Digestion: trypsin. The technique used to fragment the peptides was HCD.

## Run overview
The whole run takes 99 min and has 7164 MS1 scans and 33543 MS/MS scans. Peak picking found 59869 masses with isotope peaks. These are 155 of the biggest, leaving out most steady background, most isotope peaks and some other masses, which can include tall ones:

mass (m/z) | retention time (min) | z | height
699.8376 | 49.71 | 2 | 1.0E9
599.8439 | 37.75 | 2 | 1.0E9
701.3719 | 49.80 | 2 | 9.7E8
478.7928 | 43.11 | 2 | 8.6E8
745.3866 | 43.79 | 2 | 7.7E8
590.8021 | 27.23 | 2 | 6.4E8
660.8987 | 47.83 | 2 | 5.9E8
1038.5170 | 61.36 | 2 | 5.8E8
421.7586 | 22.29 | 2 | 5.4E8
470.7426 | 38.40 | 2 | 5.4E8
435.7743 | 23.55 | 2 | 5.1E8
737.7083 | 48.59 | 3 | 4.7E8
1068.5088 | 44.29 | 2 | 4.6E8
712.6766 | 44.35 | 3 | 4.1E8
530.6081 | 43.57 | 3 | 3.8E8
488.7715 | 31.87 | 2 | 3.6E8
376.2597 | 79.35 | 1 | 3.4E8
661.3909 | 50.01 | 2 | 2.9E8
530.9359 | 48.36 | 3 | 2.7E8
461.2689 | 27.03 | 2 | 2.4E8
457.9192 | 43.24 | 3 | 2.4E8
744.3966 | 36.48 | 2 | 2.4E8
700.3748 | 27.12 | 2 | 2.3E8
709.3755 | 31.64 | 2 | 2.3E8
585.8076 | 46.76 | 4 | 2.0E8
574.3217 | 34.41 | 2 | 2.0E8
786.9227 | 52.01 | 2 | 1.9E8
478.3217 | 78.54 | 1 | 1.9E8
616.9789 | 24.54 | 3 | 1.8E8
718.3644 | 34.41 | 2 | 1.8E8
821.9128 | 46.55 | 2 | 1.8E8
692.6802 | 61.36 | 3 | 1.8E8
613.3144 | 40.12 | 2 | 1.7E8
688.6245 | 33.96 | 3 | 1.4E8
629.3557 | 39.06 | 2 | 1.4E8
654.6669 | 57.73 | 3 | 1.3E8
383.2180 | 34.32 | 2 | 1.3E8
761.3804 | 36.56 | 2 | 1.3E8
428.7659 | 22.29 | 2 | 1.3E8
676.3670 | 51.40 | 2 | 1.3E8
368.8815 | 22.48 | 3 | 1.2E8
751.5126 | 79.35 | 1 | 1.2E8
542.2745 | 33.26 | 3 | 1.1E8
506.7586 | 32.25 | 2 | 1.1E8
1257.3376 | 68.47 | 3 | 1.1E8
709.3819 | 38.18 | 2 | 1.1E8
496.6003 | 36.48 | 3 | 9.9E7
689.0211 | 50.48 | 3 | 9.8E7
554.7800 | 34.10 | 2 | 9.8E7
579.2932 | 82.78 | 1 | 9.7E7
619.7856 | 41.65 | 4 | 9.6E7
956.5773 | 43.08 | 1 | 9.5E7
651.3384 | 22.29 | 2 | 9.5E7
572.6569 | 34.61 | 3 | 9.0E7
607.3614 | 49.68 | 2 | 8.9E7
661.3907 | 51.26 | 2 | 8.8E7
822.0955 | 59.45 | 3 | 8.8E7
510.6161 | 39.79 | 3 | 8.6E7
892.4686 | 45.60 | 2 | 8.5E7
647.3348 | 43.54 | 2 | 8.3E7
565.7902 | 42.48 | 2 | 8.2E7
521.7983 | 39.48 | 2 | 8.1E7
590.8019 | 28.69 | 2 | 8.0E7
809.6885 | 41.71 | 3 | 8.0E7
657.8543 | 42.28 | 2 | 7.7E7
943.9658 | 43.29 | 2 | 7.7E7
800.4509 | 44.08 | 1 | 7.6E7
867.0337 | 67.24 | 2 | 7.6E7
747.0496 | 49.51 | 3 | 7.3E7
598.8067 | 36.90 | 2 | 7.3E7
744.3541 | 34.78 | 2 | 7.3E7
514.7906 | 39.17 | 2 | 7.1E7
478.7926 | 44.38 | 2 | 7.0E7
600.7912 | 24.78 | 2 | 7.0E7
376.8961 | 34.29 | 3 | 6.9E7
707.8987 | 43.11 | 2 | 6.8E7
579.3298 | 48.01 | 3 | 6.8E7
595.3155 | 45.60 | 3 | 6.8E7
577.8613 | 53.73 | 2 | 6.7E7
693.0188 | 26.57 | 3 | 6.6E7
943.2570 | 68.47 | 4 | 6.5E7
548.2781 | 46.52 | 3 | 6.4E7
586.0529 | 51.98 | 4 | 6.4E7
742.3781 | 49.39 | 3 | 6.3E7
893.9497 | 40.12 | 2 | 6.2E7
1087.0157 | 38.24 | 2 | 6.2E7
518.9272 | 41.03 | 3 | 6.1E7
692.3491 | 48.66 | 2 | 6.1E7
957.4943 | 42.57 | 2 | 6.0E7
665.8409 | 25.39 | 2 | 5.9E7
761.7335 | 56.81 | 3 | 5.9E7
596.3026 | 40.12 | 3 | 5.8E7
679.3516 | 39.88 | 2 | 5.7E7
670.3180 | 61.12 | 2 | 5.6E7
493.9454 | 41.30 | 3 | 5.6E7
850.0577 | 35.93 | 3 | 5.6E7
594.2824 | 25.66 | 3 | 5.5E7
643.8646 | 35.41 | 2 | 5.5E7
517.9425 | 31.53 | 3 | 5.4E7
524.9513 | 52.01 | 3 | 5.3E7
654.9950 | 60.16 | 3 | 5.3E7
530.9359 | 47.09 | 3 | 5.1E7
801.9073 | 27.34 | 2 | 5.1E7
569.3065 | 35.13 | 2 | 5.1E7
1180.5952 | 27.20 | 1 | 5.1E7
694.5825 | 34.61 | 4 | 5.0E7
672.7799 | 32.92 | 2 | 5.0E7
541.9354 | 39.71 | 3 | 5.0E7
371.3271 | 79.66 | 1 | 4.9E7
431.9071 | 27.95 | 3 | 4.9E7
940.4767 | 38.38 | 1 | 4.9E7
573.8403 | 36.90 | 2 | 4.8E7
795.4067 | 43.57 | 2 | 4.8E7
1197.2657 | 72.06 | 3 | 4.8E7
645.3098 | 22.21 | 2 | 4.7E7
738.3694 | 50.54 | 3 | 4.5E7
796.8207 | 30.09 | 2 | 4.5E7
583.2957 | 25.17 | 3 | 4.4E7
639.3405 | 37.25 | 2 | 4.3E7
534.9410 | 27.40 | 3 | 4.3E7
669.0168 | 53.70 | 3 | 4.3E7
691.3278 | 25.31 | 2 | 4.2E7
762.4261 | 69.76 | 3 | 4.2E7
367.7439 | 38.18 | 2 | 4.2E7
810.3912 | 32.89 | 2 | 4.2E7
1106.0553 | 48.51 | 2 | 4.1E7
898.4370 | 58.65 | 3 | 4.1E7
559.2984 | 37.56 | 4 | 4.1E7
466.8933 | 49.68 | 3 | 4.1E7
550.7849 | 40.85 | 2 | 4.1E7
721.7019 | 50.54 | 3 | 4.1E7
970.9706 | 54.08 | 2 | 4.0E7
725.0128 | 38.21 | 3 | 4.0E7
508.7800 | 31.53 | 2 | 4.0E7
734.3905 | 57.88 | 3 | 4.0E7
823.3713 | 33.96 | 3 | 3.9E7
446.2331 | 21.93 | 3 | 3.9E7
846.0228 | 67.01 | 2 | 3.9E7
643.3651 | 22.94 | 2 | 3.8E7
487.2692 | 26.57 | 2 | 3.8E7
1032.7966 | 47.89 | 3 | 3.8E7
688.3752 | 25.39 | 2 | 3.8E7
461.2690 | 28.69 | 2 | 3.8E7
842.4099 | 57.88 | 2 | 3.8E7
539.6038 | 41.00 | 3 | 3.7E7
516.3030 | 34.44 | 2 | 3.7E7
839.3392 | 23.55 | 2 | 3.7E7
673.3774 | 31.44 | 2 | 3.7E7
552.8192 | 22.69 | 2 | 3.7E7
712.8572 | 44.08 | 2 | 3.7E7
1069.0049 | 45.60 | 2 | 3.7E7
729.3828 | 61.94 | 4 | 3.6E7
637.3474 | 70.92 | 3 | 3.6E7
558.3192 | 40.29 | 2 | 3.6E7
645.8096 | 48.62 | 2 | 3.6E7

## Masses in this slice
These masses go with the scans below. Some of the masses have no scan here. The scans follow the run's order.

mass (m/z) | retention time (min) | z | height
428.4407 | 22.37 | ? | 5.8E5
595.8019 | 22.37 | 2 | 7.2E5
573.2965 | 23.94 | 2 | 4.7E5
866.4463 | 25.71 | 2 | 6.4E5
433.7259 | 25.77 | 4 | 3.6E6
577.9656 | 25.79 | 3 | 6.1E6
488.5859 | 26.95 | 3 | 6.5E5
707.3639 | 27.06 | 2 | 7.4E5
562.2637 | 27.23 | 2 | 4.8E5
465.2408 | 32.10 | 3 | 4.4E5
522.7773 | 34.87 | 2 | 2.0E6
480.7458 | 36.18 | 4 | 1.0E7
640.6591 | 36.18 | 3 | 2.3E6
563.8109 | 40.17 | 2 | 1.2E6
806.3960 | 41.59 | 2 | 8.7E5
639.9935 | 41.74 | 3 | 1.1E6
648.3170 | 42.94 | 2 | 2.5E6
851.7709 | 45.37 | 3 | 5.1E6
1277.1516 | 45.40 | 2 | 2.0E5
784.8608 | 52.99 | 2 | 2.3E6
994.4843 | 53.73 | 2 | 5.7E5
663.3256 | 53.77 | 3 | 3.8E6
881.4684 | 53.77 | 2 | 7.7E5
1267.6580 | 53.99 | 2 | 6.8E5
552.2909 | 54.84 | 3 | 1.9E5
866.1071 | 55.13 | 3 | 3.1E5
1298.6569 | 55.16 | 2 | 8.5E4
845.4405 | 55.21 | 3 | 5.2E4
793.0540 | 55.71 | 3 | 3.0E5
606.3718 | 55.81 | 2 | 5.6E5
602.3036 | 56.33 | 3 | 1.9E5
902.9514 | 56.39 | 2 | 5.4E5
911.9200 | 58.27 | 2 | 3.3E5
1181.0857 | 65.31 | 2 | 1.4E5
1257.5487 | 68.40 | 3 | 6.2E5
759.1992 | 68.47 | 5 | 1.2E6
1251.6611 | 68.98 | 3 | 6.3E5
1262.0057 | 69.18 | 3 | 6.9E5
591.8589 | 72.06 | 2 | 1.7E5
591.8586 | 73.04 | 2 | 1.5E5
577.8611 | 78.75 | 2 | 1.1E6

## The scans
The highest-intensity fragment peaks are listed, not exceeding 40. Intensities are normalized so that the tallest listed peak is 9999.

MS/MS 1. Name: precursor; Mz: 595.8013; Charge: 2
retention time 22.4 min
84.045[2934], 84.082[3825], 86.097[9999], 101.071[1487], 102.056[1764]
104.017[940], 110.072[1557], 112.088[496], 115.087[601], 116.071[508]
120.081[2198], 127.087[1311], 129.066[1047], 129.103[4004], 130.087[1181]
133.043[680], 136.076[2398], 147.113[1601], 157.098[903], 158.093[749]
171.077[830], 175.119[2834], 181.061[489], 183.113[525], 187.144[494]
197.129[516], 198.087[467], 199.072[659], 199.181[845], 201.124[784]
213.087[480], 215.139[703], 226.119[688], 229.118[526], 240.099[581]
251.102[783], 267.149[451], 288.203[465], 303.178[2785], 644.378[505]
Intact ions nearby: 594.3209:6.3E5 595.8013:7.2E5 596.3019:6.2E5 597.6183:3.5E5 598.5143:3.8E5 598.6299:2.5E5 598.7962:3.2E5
Ranked matches:
1. VGSSTDLIDQR: very likely, 90%
Peak annotations: immonium Q-NH3 = 84.045; immonium L/I = 86.097; immonium Q = 101.071; immonium R-NH3 = 112.088; a2+ = 129.103; b2+ = 157.098; y1-NH3+ = 158.093; y1+ = 175.119; b3-H2O+ = 226.119; y2+ = 303.178; y5+ = 644.378

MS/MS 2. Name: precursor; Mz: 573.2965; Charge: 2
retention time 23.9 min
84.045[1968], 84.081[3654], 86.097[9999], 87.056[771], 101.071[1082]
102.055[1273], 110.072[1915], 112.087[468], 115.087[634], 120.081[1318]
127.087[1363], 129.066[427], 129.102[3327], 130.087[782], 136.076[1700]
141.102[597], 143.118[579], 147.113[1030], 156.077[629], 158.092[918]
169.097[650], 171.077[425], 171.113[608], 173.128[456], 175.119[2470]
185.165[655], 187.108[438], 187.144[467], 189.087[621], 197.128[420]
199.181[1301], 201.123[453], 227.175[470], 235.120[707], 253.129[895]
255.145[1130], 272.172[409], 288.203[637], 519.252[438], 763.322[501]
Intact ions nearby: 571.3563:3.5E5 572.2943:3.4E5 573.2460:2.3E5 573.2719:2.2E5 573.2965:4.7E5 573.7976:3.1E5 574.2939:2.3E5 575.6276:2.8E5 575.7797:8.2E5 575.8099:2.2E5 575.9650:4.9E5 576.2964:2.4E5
Ranked matches:
1. LGLVEDSEGAR: very likely, 90%
Peak annotations: immonium E-H2O = 84.045; immonium L/I = 86.097; immonium E = 102.055; immonium R-NH3 = 112.087; a2+ = 143.118; y1-NH3+ = 158.092; b2+ = 171.113; y1+ = 175.119; y5+ = 519.252; y7+ = 763.322

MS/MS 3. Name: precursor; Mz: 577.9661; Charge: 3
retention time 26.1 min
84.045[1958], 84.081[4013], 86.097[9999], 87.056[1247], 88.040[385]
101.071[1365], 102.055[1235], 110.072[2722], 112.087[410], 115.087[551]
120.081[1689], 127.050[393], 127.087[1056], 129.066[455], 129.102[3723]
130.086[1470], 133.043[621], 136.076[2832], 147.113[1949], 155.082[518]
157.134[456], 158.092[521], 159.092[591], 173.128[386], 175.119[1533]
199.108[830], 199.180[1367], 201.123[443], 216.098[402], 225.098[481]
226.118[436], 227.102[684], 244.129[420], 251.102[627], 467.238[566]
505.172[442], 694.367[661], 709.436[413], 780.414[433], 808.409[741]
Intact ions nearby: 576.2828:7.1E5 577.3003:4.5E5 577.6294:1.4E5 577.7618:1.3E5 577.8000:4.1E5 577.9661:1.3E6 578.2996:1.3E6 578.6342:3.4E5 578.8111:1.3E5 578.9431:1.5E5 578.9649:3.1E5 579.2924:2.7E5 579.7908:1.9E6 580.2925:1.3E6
Ranked matches:
1. RFYLGGNPEVEHSVK: very likely, 90%
Peak annotations: immonium E-H2O = 84.045; immonium K-NH3 = 84.081; immonium L/I = 86.097; immonium N = 87.056; immonium E = 102.055; immonium H = 110.072; immonium R-NH3 = 112.087; immonium F = 120.081; y1-H2O+ = 129.102; y1-NH3+ = 130.086; immonium Y = 136.076; y1+ = 147.113; int(PE-CO) = 199.108; int(HS) = 225.098; int(PE) = 227.102; b3+ = 467.238; b6+ = 694.367; a7+ = 780.414; b7+ = 808.409

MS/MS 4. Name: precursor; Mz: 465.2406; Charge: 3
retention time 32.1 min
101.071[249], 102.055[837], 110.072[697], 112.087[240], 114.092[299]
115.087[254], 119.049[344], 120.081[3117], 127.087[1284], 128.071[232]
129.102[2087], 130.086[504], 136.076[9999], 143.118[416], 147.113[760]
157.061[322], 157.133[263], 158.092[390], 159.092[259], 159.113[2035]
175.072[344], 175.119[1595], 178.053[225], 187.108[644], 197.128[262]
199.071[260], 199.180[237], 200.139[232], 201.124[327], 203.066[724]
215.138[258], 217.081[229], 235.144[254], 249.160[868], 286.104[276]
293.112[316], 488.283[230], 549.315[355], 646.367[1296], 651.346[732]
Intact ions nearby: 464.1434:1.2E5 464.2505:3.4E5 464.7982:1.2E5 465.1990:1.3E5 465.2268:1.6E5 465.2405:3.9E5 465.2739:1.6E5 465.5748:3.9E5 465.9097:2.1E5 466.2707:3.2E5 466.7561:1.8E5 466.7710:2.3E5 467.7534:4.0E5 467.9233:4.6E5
Ranked matches: unidentified

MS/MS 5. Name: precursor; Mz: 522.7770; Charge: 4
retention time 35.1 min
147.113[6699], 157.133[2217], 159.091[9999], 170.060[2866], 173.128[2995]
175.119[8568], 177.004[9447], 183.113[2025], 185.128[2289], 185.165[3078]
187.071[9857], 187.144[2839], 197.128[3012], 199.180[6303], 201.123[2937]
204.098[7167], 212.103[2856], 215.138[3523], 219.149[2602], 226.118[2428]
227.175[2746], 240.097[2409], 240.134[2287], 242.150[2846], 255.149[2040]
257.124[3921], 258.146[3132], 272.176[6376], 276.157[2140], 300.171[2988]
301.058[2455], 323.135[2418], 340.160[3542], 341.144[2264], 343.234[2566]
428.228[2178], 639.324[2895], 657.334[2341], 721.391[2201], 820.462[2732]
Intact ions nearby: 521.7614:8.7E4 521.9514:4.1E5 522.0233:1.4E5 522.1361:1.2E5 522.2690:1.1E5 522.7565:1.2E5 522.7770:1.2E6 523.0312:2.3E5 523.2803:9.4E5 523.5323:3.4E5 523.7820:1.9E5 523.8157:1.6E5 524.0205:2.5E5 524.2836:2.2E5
Ranked matches: no peptide assigned

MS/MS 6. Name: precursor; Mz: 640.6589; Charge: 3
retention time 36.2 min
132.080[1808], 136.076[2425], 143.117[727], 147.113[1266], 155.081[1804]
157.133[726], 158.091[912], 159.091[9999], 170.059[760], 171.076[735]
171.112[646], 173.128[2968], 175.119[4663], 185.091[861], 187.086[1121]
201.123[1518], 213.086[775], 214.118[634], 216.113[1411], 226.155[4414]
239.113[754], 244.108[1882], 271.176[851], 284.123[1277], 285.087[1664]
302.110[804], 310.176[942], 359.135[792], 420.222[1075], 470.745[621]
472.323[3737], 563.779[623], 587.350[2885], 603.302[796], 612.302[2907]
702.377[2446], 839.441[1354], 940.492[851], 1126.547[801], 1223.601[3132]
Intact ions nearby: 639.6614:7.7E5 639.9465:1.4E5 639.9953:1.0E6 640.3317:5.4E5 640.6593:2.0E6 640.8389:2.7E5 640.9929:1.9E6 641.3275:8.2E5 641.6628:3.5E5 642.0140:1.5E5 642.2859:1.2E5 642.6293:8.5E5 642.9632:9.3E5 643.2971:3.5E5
Ranked matches:
1. LGWDPKPGETHDDALLR: toss-up, 50%
2. IGWDPKPGETHDDALLR: toss-up, 50%
These differ only by I and L, which have the same mass.
Peak annotations under the best match: a2+ = 143.117; int(PG) = 155.081; y1-NH3+ = 158.091; immonium W = 159.091; b2+ = 171.112; y1+ = 175.119; int(DP-CO) = 185.091; int(DP) = 213.086; int(GW-CO) = 216.113; int(PK) = 226.155; int(TH) = 239.113; int(GW) = 244.108; y2-NH3+ = 271.176; int(PGE) = 284.123; int(WD) = 302.110; int(GWD) = 359.135; y7++ = 420.222; y8++ = 470.745; y4+ = 472.323; y10++ = 563.779; y5+ = 587.350; y11-H2O++ = 603.302; y11++ = 612.302; y6+ = 702.377; y7+ = 839.441; y8+ = 940.492; y10+ = 1126.547; y11+ = 1223.601

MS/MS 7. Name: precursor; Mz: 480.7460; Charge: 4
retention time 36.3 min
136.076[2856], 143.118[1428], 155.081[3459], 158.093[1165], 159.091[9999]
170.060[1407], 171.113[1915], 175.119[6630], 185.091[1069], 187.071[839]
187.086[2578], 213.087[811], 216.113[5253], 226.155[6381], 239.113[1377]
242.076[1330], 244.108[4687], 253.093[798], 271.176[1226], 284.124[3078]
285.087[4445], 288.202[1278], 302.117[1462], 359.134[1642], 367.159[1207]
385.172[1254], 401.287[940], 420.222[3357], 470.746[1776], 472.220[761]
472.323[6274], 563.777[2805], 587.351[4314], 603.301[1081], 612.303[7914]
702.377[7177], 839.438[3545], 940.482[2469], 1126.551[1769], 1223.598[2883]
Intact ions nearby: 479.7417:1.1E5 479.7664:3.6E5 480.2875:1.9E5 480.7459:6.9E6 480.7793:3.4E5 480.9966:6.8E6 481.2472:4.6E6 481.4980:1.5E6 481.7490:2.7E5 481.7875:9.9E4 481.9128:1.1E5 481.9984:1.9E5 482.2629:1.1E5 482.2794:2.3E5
Ranked matches:
1. LGWDPKPGETHDDALLR: toss-up, 50%
2. IGWDPKPGETHDDALLR: toss-up, 50%
These differ only by I and L, which have the same mass.
Peak annotations under the best match: a2+ = 143.118; int(PG) = 155.081; y1-NH3+ = 158.093; immonium W = 159.091; b2+ = 171.113; y1+ = 175.119; int(DP-CO) = 185.091; int(GE) = 187.071; int(DP) = 213.087; int(GW-CO) = 216.113; int(PK) = 226.155; int(TH) = 239.113; int(GW) = 244.108; int(HD) = 253.093; y2-NH3+ = 271.176; int(PGE) = 284.124; y2+ = 288.202; int(GWD) = 359.134; int(PGET) = 385.172; y3+ = 401.287; y7++ = 420.222; y8++ = 470.746; b4+ = 472.220; y4+ = 472.323; y10++ = 563.777; y5+ = 587.351; y11-H2O++ = 603.301; y11++ = 612.303; y6+ = 702.377; y7+ = 839.438; y8+ = 940.482; y10+ = 1126.551; y11+ = 1223.598

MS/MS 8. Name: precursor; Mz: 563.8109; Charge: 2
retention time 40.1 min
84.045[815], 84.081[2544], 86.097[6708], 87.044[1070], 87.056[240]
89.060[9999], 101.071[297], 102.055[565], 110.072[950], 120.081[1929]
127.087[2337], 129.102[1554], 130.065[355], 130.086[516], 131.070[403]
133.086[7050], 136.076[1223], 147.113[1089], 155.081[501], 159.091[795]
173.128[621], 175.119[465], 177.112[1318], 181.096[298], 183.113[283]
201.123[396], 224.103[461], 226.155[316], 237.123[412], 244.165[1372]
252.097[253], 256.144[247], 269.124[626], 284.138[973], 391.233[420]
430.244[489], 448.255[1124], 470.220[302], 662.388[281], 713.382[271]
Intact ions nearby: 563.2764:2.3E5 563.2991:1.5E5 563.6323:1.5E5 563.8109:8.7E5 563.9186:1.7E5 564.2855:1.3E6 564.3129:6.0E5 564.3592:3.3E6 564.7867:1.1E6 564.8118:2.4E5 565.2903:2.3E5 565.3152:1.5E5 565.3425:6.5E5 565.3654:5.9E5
Ranked matches:
1. ISTYTIGPFK: very likely, 95%
Peak annotations: immonium K-NH3 = 84.081; immonium L/I = 86.097; immonium F = 120.081; y1-H2O+ = 129.102; y1-NH3+ = 130.086; immonium Y = 136.076; y1+ = 147.113; a2+ = 173.128; b2-H2O+ = 183.113; b2+ = 201.123; y3+ = 391.233; y4-H2O+ = 430.244; y4+ = 448.255; y6+ = 662.388

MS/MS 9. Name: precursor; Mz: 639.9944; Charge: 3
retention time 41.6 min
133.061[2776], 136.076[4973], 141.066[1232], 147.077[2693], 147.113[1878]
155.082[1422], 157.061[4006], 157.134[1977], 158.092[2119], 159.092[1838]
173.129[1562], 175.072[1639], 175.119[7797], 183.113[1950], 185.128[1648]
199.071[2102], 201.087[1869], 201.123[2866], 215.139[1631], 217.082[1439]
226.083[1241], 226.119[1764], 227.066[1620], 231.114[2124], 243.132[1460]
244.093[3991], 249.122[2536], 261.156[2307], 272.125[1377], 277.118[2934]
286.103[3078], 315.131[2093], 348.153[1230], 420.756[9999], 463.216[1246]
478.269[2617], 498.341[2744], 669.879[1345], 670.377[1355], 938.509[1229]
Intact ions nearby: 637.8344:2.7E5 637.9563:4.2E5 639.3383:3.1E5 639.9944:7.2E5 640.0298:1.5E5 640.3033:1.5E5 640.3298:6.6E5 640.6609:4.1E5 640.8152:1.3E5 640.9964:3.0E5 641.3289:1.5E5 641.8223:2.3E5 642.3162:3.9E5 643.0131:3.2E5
Ranked matches:
1. SSEFEAAIQN[+0.9840]GERPLLR: very likely, 90%
Peak annotations: a2+ = 147.077; b2-H2O+ = 157.061; int(AI-CO) = 157.134; y1-NH3+ = 158.092; b2+ = 175.072; y1+ = 175.119; int(AI) = 185.128; int(SE-H2O) = 199.071; int(EA) = 201.087; int(SE) = 217.082; int(QN[+0.9840]) = 244.093; int(EF-CO) = 249.122; int(EAA) = 272.125; int(EF) = 277.118; b3-H2O+ = 286.103; int(FEA) = 348.153; y7++ = 420.756; y8++ = 478.269; y4+ = 498.341; y12++ = 669.879; y12++ isotope = 670.377; y8-NH3+ = 938.509

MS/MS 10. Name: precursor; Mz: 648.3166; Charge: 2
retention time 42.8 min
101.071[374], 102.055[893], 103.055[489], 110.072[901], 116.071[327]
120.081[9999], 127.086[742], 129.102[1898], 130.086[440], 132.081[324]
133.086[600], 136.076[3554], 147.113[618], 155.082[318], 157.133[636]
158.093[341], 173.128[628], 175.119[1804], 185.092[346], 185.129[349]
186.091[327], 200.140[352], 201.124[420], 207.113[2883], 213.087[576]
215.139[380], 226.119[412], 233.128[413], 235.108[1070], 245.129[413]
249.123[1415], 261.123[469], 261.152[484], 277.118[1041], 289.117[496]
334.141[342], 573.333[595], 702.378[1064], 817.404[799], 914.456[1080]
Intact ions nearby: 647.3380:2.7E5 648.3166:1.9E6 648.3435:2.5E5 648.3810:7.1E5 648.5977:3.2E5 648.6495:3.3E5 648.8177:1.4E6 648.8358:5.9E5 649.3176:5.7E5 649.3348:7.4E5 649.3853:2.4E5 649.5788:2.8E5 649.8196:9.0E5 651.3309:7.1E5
Ranked matches:
1. AYFPDEGVLER: near certain, 99%
Peak annotations: immonium E = 102.055; immonium F = 120.081; immonium Y = 136.076; y1-NH3+ = 158.093; y1+ = 175.119; int(PD-CO) = 185.092; a2+ = 207.113; int(PD) = 213.087; b2+ = 235.108; int(FP) = 245.129; y5+ = 573.333; y6+ = 702.378; y7+ = 817.404; y8+ = 914.456

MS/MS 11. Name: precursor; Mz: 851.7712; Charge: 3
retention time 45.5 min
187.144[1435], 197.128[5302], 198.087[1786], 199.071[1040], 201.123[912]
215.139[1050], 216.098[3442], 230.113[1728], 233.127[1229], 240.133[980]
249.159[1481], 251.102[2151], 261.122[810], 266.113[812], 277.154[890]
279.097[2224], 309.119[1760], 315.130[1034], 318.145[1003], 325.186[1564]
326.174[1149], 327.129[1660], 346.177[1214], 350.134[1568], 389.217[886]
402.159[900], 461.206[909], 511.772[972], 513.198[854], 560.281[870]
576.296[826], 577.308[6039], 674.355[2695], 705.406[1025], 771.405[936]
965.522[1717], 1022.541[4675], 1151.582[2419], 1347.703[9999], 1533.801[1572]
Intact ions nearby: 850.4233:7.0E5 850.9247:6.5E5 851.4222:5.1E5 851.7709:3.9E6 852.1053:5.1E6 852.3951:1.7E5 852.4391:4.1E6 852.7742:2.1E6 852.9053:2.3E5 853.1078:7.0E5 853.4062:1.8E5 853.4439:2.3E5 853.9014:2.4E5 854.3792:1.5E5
Ranked matches:
1. LTQSQADYISVPVEGPYKPAAYR: very likely, 90%
Peak annotations: a2+ = 187.144; b2-H2O+ = 197.128; int(QS-H2O) = 198.087; int(IS) = 201.123; b2+ = 215.139; int(QS) = 216.098; int(TQ) = 230.113; int(PY-CO) = 233.127; int(PAA) = 240.133; int(YI-CO) = 249.159; int(DY-CO) = 251.102; int(PY) = 261.122; int(YI) = 277.154; int(DY) = 279.097; int(QAD) = 315.130; int(GPY) = 318.145; b3-H2O+ = 325.186; b3-NH3+ = 326.174; int(ADY) = 350.134; int(PYK) = 389.217; int(SQAD) = 402.159; y9++ = 511.772; y5-NH3+ = 560.281; y10++ = 576.296; y5+ = 577.308; y12++ = 674.355; y6+ = 705.406; y8+ = 965.522; y9+ = 1022.541; y10+ = 1151.582; y12+ = 1347.703; y14+ = 1533.801

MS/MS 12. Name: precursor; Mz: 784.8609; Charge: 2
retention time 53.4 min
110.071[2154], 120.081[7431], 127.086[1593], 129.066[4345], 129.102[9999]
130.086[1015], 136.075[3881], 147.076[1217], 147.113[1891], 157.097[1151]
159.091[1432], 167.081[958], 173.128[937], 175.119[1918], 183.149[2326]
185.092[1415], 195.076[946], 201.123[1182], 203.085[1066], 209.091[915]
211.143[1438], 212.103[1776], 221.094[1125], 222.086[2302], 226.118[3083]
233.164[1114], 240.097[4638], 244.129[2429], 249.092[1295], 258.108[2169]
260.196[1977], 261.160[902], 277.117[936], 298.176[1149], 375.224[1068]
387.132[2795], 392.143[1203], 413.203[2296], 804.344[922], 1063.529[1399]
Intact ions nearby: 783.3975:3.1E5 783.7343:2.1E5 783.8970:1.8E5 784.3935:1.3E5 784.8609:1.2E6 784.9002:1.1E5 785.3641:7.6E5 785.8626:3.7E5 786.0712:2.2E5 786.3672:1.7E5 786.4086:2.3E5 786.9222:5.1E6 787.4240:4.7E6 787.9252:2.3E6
Ranked matches:
1. EQM[+15.9949]TPLSDFEDKI: toss-up, 45%
2. EQM[+15.9949]TPLSDFEDKL: toss-up, 45%
These differ only by I and L, which have the same mass.
Peak annotations under the best match: immonium F = 120.081; b2-H2O+ = 240.097; b2+ = 258.108; y2+ = 260.196; int(PLS) = 298.176; y3+ = 375.224; b3-H2O+ = 387.132; int(DFE) = 392.143; int(PLSD) = 413.203; y9+ = 1063.529

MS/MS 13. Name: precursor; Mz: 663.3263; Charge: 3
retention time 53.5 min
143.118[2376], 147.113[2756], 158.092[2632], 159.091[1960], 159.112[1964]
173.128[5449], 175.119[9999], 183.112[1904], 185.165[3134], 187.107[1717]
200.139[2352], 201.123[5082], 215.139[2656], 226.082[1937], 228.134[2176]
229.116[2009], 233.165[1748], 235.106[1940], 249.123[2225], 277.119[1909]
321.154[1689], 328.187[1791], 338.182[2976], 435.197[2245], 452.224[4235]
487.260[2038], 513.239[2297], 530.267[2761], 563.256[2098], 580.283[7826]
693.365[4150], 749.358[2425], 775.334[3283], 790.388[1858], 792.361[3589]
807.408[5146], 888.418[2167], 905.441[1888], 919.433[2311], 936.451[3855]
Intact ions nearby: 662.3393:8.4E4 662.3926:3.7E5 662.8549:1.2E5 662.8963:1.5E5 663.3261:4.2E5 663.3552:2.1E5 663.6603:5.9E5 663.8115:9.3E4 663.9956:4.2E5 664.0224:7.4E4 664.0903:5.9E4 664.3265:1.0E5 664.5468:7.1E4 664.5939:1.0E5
Ranked matches:
1. FDK[+43.0058]RSDLFENLQNYR: very likely, 85%
Peak annotations: y1-NH3+ = 158.092; y1+ = 175.119; int(NL-CO) = 200.139; int(DL-CO) = 201.123; int(NL) = 228.134; int(DL) = 229.116; a2+ = 235.106; int(FE-CO) = 249.123; int(FE) = 277.119; y2-NH3+ = 321.154; y2+ = 338.182; y3-NH3+ = 435.197; y3+ = 452.224; int(DK[+43.0058]RS) = 530.267; y4-NH3+ = 563.256; y4+ = 580.283; y5+ = 693.365; b6-NH3+ = 775.334; y6-NH3+ = 790.388; b6+ = 792.361; y6+ = 807.408; b7-NH3+ = 888.418; b7+ = 905.441; y7+ = 936.451

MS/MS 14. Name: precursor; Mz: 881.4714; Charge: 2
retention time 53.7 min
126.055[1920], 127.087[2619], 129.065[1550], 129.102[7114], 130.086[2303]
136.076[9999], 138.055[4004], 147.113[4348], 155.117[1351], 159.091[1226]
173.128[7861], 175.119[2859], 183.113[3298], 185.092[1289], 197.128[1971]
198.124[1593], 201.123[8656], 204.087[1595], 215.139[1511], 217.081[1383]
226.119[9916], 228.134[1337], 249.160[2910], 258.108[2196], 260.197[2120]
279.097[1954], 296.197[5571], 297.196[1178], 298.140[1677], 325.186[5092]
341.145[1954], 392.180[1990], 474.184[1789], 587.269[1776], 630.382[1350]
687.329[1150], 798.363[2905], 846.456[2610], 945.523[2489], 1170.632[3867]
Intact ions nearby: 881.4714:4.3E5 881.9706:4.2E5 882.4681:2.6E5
Ranked matches:
1. LSIYDPQVSEEQILK: near certain, 99%
Peak annotations: y1-H2O+ = 129.102; y1-NH3+ = 130.086; immonium Y = 136.076; y1+ = 147.113; a2+ = 173.128; b2-H2O+ = 183.113; int(PQ-CO) = 198.124; b2+ = 201.123; int(SE) = 217.081; int(PQ) = 226.119; int(QV) = 228.134; int(EQ) = 258.108; y2+ = 260.197; int(YD) = 279.097; b3-H2O+ = 296.197; int(PQV) = 325.186; int(DPQ) = 341.145; int(IYD) = 392.180; int(SEEQ) = 474.184; y5+ = 630.382; y7+ = 846.456; y8+ = 945.523; y10+ = 1170.632

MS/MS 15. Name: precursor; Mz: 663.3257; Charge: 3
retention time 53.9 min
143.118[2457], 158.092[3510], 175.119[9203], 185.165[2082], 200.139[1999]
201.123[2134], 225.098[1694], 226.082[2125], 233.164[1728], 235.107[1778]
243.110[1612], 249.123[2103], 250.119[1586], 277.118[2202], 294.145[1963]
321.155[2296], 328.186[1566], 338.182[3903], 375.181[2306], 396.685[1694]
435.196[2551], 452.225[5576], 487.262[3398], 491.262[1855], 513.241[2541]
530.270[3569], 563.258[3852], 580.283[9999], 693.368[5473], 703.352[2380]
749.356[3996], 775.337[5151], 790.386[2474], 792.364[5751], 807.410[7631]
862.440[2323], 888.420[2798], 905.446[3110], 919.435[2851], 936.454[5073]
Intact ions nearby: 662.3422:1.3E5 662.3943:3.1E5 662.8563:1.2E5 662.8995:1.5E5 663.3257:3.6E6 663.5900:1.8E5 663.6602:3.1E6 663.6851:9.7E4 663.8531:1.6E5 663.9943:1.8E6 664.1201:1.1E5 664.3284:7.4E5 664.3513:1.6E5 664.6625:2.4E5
Same precursor as scan 13 and at about the same time. The peaks in common include scan 13's b7+, y1+, y2+, y3+, y4+, y5+, y6+ and y7+.
Ranked matches:
1. FDK[+43.0058]RSDLFENLQNYR: very likely, 85%
2. [+43.0058]-FDKRSDLFENLQNYR: long shot, 5%
Too few site-determining ions to place the modification firmly.
Peak annotations under the best match: y1-NH3+ = 158.092; y1+ = 175.119; a2+ = 235.107; int(QN) = 243.110; int(FE-CO) = 249.123; int(FE) = 277.118; y2-NH3+ = 321.155; y2+ = 338.182; b6++ = 396.685; y3-NH3+ = 435.196; y3+ = 452.225; int(DK[+43.0058]RS) = 530.270; y4-NH3+ = 563.258; y4+ = 580.283; y5+ = 693.368; b6-NH3+ = 775.337; y6-NH3+ = 790.386; b6+ = 792.364; y6+ = 807.410; b7-NH3+ = 888.420; b7+ = 905.446; y7-NH3+ = 919.435; y7+ = 936.454

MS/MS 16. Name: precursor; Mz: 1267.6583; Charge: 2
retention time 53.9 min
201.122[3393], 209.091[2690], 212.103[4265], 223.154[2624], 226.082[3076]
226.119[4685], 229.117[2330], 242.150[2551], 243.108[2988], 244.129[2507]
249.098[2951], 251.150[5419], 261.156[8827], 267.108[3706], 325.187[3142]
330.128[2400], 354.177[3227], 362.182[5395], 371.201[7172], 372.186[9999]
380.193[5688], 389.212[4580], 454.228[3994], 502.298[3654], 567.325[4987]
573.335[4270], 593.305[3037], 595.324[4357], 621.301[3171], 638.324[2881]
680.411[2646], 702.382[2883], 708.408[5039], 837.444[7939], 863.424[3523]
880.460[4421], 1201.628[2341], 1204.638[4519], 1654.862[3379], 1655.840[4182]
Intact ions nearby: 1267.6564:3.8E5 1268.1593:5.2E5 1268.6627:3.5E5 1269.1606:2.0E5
Ranked matches: none found

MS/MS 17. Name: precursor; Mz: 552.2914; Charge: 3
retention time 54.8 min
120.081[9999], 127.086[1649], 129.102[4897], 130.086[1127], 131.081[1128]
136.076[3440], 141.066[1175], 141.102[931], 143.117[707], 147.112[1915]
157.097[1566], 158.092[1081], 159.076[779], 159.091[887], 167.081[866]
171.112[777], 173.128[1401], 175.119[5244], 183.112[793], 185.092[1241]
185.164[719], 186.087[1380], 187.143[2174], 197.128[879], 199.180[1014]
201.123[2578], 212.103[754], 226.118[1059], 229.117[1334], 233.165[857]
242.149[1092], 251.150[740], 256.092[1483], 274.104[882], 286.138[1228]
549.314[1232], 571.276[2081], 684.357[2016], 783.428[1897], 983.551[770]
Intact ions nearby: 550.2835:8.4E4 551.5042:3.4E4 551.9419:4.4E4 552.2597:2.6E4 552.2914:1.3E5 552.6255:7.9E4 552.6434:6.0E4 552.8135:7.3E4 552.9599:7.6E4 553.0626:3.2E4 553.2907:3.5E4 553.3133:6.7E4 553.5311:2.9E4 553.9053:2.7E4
Ranked matches:
1. ASDLGVESIVIGMAHR: very likely, 90%
Peak annotations: a2+ = 131.081; b2-H2O+ = 141.066; y1-NH3+ = 158.092; b2+ = 159.076; y1+ = 175.119; b3-H2O+ = 256.092; b3+ = 274.104; y5++ = 286.138; y5+ = 571.276; y6+ = 684.357; y7+ = 783.428; y9+ = 983.551

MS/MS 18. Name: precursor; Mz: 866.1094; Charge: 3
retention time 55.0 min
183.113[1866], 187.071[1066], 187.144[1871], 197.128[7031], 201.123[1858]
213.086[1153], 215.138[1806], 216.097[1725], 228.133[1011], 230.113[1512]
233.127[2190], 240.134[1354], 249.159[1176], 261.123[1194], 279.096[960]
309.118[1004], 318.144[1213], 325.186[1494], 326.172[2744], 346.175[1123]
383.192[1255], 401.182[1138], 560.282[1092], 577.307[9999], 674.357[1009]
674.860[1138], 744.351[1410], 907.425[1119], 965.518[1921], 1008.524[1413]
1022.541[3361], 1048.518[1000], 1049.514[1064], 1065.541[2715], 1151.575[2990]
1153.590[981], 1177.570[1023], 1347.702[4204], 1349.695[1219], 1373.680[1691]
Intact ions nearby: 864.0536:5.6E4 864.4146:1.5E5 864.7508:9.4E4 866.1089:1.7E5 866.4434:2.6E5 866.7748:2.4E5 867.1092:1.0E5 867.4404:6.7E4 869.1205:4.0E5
Ranked matches: no peptide assigned

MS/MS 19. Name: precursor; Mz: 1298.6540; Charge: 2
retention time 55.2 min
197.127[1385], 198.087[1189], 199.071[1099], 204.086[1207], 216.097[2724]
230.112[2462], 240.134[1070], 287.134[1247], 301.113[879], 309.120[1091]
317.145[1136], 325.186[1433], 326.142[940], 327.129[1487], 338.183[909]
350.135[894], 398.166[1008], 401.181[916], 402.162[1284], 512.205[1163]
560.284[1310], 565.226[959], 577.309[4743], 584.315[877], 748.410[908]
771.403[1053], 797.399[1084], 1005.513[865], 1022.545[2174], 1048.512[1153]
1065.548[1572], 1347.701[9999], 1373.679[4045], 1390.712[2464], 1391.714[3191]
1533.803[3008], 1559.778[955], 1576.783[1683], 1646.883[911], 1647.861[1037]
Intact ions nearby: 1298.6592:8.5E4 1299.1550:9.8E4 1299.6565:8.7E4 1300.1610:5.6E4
Ranked matches: unidentified

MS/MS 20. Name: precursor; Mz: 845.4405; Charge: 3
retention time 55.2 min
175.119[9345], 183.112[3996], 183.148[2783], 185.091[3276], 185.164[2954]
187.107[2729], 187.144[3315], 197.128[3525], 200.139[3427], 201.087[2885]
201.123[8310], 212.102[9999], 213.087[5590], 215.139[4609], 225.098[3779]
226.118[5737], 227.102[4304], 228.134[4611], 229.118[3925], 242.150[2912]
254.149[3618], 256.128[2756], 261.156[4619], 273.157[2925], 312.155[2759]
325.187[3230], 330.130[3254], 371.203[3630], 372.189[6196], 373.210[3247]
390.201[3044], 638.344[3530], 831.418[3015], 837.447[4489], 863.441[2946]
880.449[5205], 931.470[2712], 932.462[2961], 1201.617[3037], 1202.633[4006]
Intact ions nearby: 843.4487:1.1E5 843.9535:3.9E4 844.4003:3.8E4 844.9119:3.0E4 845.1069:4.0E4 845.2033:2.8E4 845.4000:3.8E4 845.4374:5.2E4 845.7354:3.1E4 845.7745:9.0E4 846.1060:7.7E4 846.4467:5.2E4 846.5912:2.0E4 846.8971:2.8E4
Ranked matches: no peptide assigned

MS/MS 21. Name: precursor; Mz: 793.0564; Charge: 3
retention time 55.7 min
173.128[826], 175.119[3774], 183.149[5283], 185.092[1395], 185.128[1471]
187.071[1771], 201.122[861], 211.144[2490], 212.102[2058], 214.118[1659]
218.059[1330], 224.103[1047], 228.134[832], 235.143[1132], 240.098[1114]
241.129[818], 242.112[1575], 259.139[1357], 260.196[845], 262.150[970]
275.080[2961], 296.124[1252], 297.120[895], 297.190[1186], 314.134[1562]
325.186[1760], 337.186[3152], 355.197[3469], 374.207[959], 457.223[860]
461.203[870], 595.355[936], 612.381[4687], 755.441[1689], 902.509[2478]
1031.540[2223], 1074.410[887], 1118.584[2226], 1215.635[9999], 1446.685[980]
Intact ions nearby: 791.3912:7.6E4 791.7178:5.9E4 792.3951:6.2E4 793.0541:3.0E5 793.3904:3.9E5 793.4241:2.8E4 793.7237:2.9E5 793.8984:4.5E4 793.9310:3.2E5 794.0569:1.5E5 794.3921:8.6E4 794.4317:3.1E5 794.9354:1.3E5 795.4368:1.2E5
Ranked matches:
1. AIC[+57.0215]GGPIYVSDNVGSHDFDLIK: toss-up, 60%
Peak annotations: b2+ = 185.128; y2+ = 260.196; y13+ = 1446.685

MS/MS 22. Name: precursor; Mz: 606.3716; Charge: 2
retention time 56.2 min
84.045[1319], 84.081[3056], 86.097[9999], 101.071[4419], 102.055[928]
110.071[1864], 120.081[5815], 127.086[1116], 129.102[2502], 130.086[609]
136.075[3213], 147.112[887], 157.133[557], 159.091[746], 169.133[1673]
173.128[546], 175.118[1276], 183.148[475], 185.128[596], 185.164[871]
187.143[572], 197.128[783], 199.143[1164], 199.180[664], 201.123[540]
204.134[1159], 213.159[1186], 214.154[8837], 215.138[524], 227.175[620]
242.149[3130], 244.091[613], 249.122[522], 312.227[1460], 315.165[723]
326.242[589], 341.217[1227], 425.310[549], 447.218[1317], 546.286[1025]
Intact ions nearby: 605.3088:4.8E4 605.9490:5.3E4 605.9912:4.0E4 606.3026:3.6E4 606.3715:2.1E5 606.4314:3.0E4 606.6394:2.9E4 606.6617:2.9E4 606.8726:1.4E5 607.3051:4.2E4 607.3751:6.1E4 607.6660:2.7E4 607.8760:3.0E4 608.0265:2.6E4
Ranked matches:
1. [+57.0215]-AIVVLLVNEGK: likely, 70%
Peak annotations: immonium E-H2O = 84.045; immonium K-NH3 = 84.081; immonium L/I = 86.097; a1+ = 101.071; immonium E = 102.055; y1-H2O+ = 129.102; y1-NH3+ = 130.086; y1+ = 147.112; int(IV-CO) = 185.164; int(VV) = 199.143; int(LL-CO) = 199.180; y2+ = 204.134; int(IV) = 213.159; a2+ = 214.154; int(LL) = 227.175; b2+ = 242.149; int(NE) = 244.091; int(IVV) = 312.227; y3-H2O+ = 315.165; int(VLL) = 326.242; b3+ = 341.217; int(IVVL) = 425.310; y4+ = 447.218; y5+ = 546.286

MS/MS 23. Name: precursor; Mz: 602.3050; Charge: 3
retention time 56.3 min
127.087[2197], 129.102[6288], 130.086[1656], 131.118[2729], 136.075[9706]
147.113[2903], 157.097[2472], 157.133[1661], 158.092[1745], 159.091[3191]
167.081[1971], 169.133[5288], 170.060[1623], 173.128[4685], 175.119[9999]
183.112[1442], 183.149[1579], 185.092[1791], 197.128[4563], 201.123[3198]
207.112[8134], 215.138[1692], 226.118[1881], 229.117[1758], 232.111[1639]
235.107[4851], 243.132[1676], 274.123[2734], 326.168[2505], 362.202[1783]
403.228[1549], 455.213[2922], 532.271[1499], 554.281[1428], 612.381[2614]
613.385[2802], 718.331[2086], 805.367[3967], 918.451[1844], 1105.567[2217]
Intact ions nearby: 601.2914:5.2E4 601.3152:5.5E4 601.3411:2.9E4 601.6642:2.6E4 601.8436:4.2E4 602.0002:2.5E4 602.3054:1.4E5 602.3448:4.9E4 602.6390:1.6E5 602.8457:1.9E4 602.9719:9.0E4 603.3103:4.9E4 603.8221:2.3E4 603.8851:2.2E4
Ranked matches:
1. AYVPVEEVLSGEEIDR: very likely, 90%
Peak annotations: immonium Y = 136.075; y1-NH3+ = 158.092; y1+ = 175.119; a2+ = 207.112; b2+ = 235.107; int(PVE) = 326.168; y3+ = 403.228; int(PVEE) = 455.213; y4+ = 532.271; int(PVEEV) = 554.281; y6+ = 718.331; y7+ = 805.367; y8+ = 918.451

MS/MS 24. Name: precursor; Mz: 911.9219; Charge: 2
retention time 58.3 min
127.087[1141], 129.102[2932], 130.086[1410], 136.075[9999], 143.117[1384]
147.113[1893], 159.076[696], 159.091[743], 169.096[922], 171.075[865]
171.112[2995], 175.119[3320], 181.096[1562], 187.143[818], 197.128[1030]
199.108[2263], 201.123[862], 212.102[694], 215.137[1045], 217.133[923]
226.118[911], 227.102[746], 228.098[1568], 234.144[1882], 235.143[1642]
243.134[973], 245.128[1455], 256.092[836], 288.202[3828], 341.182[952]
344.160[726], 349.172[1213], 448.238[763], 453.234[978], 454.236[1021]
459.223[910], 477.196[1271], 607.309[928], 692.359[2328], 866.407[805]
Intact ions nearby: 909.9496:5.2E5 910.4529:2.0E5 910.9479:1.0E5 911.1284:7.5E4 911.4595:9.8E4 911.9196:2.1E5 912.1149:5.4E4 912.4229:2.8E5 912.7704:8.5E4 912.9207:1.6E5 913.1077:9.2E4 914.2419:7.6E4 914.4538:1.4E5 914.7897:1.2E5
Ranked matches:
1. VYPTYDFAC[+71.0371]PFVDSK: long shot, 35%
Peak annotations: y1-H2O+ = 129.102; y1-NH3+ = 130.086; immonium Y = 136.075; y1+ = 147.113; y2+ = 234.144; a2+ = 235.143; b2-H2O+ = 245.128; y3+ = 349.172; y4+ = 448.238; int(PFVD) = 459.223; int(PTYD) = 477.196; y6+ = 692.359; y7+ = 866.407

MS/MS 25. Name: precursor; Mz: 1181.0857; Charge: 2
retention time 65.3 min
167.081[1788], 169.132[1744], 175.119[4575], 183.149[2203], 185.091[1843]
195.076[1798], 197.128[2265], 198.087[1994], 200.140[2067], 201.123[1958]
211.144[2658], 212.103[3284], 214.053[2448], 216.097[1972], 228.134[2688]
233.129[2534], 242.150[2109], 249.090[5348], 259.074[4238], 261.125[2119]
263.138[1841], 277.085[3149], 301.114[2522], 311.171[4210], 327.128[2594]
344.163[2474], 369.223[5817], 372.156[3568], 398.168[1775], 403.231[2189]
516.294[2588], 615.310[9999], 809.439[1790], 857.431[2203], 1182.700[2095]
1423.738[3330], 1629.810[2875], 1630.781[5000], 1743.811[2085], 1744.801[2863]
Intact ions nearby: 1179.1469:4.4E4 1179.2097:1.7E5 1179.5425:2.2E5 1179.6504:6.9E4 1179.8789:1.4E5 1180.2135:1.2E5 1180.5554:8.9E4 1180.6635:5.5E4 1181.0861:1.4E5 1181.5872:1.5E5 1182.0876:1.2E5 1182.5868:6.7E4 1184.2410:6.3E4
Ranked matches:
1. TM[+15.9949]LGENLYPLVEQLEPDNAAK: very likely, 90%
Peak annotations: b2-CH4SO+ = 185.091; y2-H2O+ = 200.140; y2-NH3+ = 201.123; b2+ = 249.090; int(GEN) = 301.114; int(PDN) = 327.128; b3-H2O+ = 344.163; int(PDNA) = 398.168; y4+ = 403.231; y6+ = 615.310; y8+ = 857.431; y13+ = 1423.738

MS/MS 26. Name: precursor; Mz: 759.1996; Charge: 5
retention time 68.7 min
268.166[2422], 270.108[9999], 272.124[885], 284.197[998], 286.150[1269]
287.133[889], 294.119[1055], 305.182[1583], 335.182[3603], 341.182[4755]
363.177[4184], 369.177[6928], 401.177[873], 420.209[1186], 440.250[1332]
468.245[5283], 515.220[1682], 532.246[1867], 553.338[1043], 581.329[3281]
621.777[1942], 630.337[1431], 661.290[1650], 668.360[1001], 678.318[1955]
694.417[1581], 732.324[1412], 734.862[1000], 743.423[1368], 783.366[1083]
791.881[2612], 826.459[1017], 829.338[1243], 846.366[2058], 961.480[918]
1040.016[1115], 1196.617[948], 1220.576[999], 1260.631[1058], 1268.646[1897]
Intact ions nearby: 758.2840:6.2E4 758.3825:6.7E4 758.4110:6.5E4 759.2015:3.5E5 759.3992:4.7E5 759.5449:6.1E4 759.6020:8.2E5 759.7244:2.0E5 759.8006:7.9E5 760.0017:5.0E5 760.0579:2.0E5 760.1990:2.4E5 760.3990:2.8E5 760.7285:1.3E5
Ranked matches: not identified

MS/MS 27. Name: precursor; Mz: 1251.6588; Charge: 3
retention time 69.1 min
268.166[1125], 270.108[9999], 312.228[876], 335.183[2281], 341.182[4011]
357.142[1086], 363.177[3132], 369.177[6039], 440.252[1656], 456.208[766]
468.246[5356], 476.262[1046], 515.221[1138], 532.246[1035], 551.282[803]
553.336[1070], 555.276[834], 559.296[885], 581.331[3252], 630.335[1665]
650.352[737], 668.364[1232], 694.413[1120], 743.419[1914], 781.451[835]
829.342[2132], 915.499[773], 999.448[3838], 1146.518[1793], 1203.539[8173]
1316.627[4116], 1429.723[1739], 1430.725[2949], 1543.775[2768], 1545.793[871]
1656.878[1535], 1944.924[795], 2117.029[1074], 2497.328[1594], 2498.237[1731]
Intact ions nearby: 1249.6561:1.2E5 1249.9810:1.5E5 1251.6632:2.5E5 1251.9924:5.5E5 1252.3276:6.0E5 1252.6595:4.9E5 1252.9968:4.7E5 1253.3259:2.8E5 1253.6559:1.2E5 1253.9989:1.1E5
Ranked matches:
1. LSPGDVVIIPAGHPVAITASSNLNLLGFGIN[-17.0265]AENNER: long shot, 25%
2. LSPGDVVIIPAGHPVAITASSNLNLLGFGINAEN[-17.0265]NER: long shot, 5%
3. LSPGDVVIIPAGHPVAITASSNLNLLGFGINAENN[-17.0265]ER: long shot, 5%
Too few site-determining ions to place the modification firmly.
Peak annotations under the best match: int(PVA) = 268.166; int(PGD) = 270.108; int(VVI) = 312.228; int(SPGD) = 357.142; int(PAGH) = 363.177; int(PGDV) = 369.177; int(PGDVV) = 468.246; y4-NH3+ = 515.221; y4+ = 532.246; b6-H2O+ = 551.282; int(PVAITA) = 553.336; int(PAGHPV) = 559.296; int(PGDVVI) = 581.331; b7-H2O+ = 650.352; b7+ = 668.364; b8+ = 781.451; y7+ = 829.342; y9+ = 999.448; y10+ = 1146.518; y11+ = 1203.539; y12+ = 1316.627; y13+ = 1429.723; y13+ isotope = 1430.725; y14+ = 1543.775; y18+ = 1944.924; y20+ = 2117.029

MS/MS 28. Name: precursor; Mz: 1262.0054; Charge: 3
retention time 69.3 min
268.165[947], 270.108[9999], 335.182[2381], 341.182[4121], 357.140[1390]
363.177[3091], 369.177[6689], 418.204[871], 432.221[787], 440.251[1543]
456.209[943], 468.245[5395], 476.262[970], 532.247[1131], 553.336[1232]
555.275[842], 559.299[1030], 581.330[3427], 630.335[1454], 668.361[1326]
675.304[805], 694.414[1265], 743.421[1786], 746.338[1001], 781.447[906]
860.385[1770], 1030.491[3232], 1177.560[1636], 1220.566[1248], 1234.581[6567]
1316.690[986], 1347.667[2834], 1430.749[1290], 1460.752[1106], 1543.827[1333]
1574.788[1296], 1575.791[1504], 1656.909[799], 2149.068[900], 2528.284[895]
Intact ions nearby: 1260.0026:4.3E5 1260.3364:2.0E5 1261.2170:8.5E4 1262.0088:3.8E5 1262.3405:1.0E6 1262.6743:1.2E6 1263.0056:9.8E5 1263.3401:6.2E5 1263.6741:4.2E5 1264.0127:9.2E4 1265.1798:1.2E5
Ranked matches:
1. LSPGDVVIIPAGHPVAITASSNLNLLGFGINAE[+14.0157]NNER: toss-up, 40%
Peak annotations: int(PVA) = 268.165; int(PGD) = 270.108; int(SPGD) = 357.140; int(PAGH) = 363.177; int(PGDV) = 369.177; y3+ = 418.204; int(FGIN) = 432.221; int(PGDVV) = 468.245; y4+ = 532.247; int(PVAITA) = 553.336; int(PAGHPV) = 559.299; int(PGDVVI) = 581.330; b7+ = 668.361; y5+ = 675.304; y6+ = 746.338; b8+ = 781.447; y7+ = 860.385; y9+ = 1030.491; y10+ = 1177.560; y11+ = 1234.581; y12+ = 1347.667; y13+ = 1460.752; y14+ = 1574.788; y14+ isotope = 1575.791

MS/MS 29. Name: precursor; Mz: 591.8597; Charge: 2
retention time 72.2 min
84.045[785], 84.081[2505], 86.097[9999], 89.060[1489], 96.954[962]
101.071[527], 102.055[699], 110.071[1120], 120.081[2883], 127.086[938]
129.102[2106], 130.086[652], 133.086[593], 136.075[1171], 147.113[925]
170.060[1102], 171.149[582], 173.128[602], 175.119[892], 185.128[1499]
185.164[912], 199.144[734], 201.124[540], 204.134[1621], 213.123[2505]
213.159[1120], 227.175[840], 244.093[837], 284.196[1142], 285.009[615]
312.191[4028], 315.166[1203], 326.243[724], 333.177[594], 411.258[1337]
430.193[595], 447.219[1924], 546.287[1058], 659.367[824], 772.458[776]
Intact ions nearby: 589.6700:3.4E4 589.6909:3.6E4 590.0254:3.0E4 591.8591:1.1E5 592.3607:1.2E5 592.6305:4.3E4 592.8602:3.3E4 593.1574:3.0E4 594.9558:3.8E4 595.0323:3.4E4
Ranked matches:
1. [+27.9949]-AIVVLLVNEGK: very likely, 90%
Peak annotations: immonium E-H2O = 84.045; immonium K-NH3 = 84.081; immonium L/I = 86.097; immonium E = 102.055; y1-H2O+ = 129.102; y1-NH3+ = 130.086; y1+ = 147.113; int(VV-CO) = 171.149; a2+ = 185.128; int(IV-CO) = 185.164; int(VV) = 199.144; y2+ = 204.134; b2+ = 213.123; int(IV) = 213.159; int(LL) = 227.175; int(NE) = 244.093; a3+ = 284.196; b3+ = 312.191; y3-H2O+ = 315.166; int(VLL) = 326.243; y3+ = 333.177; b4+ = 411.258; y4-NH3+ = 430.193; y4+ = 447.219; y5+ = 546.287; y6+ = 659.367; y7+ = 772.458

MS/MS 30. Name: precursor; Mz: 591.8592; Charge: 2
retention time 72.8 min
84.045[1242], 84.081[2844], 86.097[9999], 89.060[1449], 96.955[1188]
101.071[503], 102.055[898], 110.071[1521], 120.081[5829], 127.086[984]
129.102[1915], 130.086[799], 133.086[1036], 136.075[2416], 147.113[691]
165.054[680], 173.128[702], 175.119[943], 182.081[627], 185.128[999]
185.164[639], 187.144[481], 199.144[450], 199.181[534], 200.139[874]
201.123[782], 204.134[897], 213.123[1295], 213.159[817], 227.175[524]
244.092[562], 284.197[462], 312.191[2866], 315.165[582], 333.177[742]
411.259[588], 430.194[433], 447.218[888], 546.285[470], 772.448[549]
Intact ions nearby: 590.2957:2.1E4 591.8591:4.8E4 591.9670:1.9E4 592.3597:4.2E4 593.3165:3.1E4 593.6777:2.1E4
Same precursor as scan 29. Recurring here: scan 29's b3+, b4+, y1+, y2+, y3+, y4+, y5+ and y7+.
Ranked matches:
1. [+27.9949]-AIVVLLVNEGK: very likely, 85%
Peak annotations: immonium E-H2O = 84.045; immonium K-NH3 = 84.081; immonium L/I = 86.097; immonium E = 102.055; y1-H2O+ = 129.102; y1-NH3+ = 130.086; y1+ = 147.113; a2+ = 185.128; int(IV-CO) = 185.164; int(VV) = 199.144; int(LL-CO) = 199.181; y2+ = 204.134; b2+ = 213.123; int(IV) = 213.159; int(LL) = 227.175; int(NE) = 244.092; a3+ = 284.197; b3+ = 312.191; y3-H2O+ = 315.165; y3+ = 333.177; b4+ = 411.259; y4-NH3+ = 430.194; y4+ = 447.218; y5+ = 546.285; y7+ = 772.448

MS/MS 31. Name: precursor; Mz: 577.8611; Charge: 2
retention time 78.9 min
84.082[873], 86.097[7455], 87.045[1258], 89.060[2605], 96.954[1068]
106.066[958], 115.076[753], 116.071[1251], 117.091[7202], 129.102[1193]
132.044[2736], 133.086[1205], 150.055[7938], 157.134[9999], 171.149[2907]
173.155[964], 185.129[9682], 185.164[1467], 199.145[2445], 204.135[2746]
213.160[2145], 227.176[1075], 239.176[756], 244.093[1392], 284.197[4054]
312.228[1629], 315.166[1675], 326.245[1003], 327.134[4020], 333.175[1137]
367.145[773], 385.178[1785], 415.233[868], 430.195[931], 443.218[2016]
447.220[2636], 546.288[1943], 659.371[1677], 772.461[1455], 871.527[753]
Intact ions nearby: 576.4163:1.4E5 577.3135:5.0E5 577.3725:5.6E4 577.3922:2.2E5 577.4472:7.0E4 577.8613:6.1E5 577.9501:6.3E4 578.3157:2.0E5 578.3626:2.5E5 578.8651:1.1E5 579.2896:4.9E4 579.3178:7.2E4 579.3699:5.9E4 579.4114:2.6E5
Relative to scan 30, this peptide measures about 28.00 Da lighter. Recurring here: scan 30's y2+, y3+, y4+, y5+ and y7+. Moved by the same mass: scan 30's b2+ to 185.129, b3+ to 284.197.
Ranked matches:
1. AIVVLLVNEGK: near certain, 99%
Peak annotations: immonium K-NH3 = 84.082; immonium L/I = 86.097; y1-H2O+ = 129.102; a2+ = 157.134; int(VV-CO) = 171.149; b2+ = 185.129; int(IV-CO) = 185.164; int(VV) = 199.145; y2+ = 204.135; int(IV) = 213.160; int(LL) = 227.176; int(NE) = 244.093; b3+ = 284.197; int(IVV) = 312.228; y3-H2O+ = 315.166; int(VLL) = 326.245; y3+ = 333.175; y4-NH3+ = 430.195; y4+ = 447.220; y5+ = 546.288; y6+ = 659.371; y7+ = 772.461; y8+ = 871.527

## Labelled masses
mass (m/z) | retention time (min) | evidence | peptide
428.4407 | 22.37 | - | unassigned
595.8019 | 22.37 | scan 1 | VGSSTDLIDQR
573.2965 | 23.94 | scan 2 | LGLVEDSEGAR
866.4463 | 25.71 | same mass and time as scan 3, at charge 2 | RFYLGGNPEVEHSVK
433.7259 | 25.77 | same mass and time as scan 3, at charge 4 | RFYLGGNPEVEHSVK
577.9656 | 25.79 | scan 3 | RFYLGGNPEVEHSVK
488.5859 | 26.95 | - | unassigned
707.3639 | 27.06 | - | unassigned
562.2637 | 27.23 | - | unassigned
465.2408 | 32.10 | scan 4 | unassigned
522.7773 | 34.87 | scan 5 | unassigned
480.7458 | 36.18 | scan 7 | LGWDPKPGETHDDALLR (I or L uncertain)
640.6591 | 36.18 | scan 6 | LGWDPKPGETHDDALLR (I or L uncertain)
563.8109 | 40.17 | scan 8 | ISTYTIGPFK
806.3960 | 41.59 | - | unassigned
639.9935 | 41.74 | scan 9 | SSEFEAAIQN[+0.9840]GERPLLR
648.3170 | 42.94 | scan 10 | AYFPDEGVLER
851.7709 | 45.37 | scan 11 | LTQSQADYISVPVEGPYKPAAYR
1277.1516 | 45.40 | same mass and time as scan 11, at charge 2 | LTQSQADYISVPVEGPYKPAAYR
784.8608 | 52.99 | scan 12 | EQM[+15.9949]TPLSDFEDKI (I or L uncertain)
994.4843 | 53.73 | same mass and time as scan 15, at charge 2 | FDK[+43.0058]RSDLFENLQNYR (site uncertain)
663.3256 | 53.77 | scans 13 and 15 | FDK[+43.0058]RSDLFENLQNYR
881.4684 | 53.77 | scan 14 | LSIYDPQVSEEQILK
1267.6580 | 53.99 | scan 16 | unassigned
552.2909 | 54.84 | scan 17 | ASDLGVESIVIGMAHR
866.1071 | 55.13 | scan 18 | unassigned
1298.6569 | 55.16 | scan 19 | unassigned
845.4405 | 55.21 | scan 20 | unassigned
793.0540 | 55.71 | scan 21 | AIC[+57.0215]GGPIYVSDNVGSHDFDLIK (uncertain)
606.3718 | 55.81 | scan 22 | [+57.0215]-AIVVLLVNEGK (uncertain)
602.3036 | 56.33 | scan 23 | AYVPVEEVLSGEEIDR
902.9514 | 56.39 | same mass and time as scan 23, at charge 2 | AYVPVEEVLSGEEIDR
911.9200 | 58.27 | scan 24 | VYPTYDFAC[+71.0371]PFVDSK (only a guess)
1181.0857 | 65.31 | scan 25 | TM[+15.9949]LGENLYPLVEQLEPDNAAK
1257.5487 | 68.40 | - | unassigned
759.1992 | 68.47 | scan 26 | unassigned
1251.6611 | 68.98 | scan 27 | LSPGDVVIIPAGHPVAITASSNLNLLGFGIN[-17.0265]AENNER (only a guess)
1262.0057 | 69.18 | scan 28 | LSPGDVVIIPAGHPVAITASSNLNLLGFGINAE[+14.0157]NNER (only a guess)
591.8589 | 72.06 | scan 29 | [+27.9949]-AIVVLLVNEGK
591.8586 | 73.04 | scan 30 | [+27.9949]-AIVVLLVNEGK
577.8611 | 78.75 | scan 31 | AIVVLLVNEGK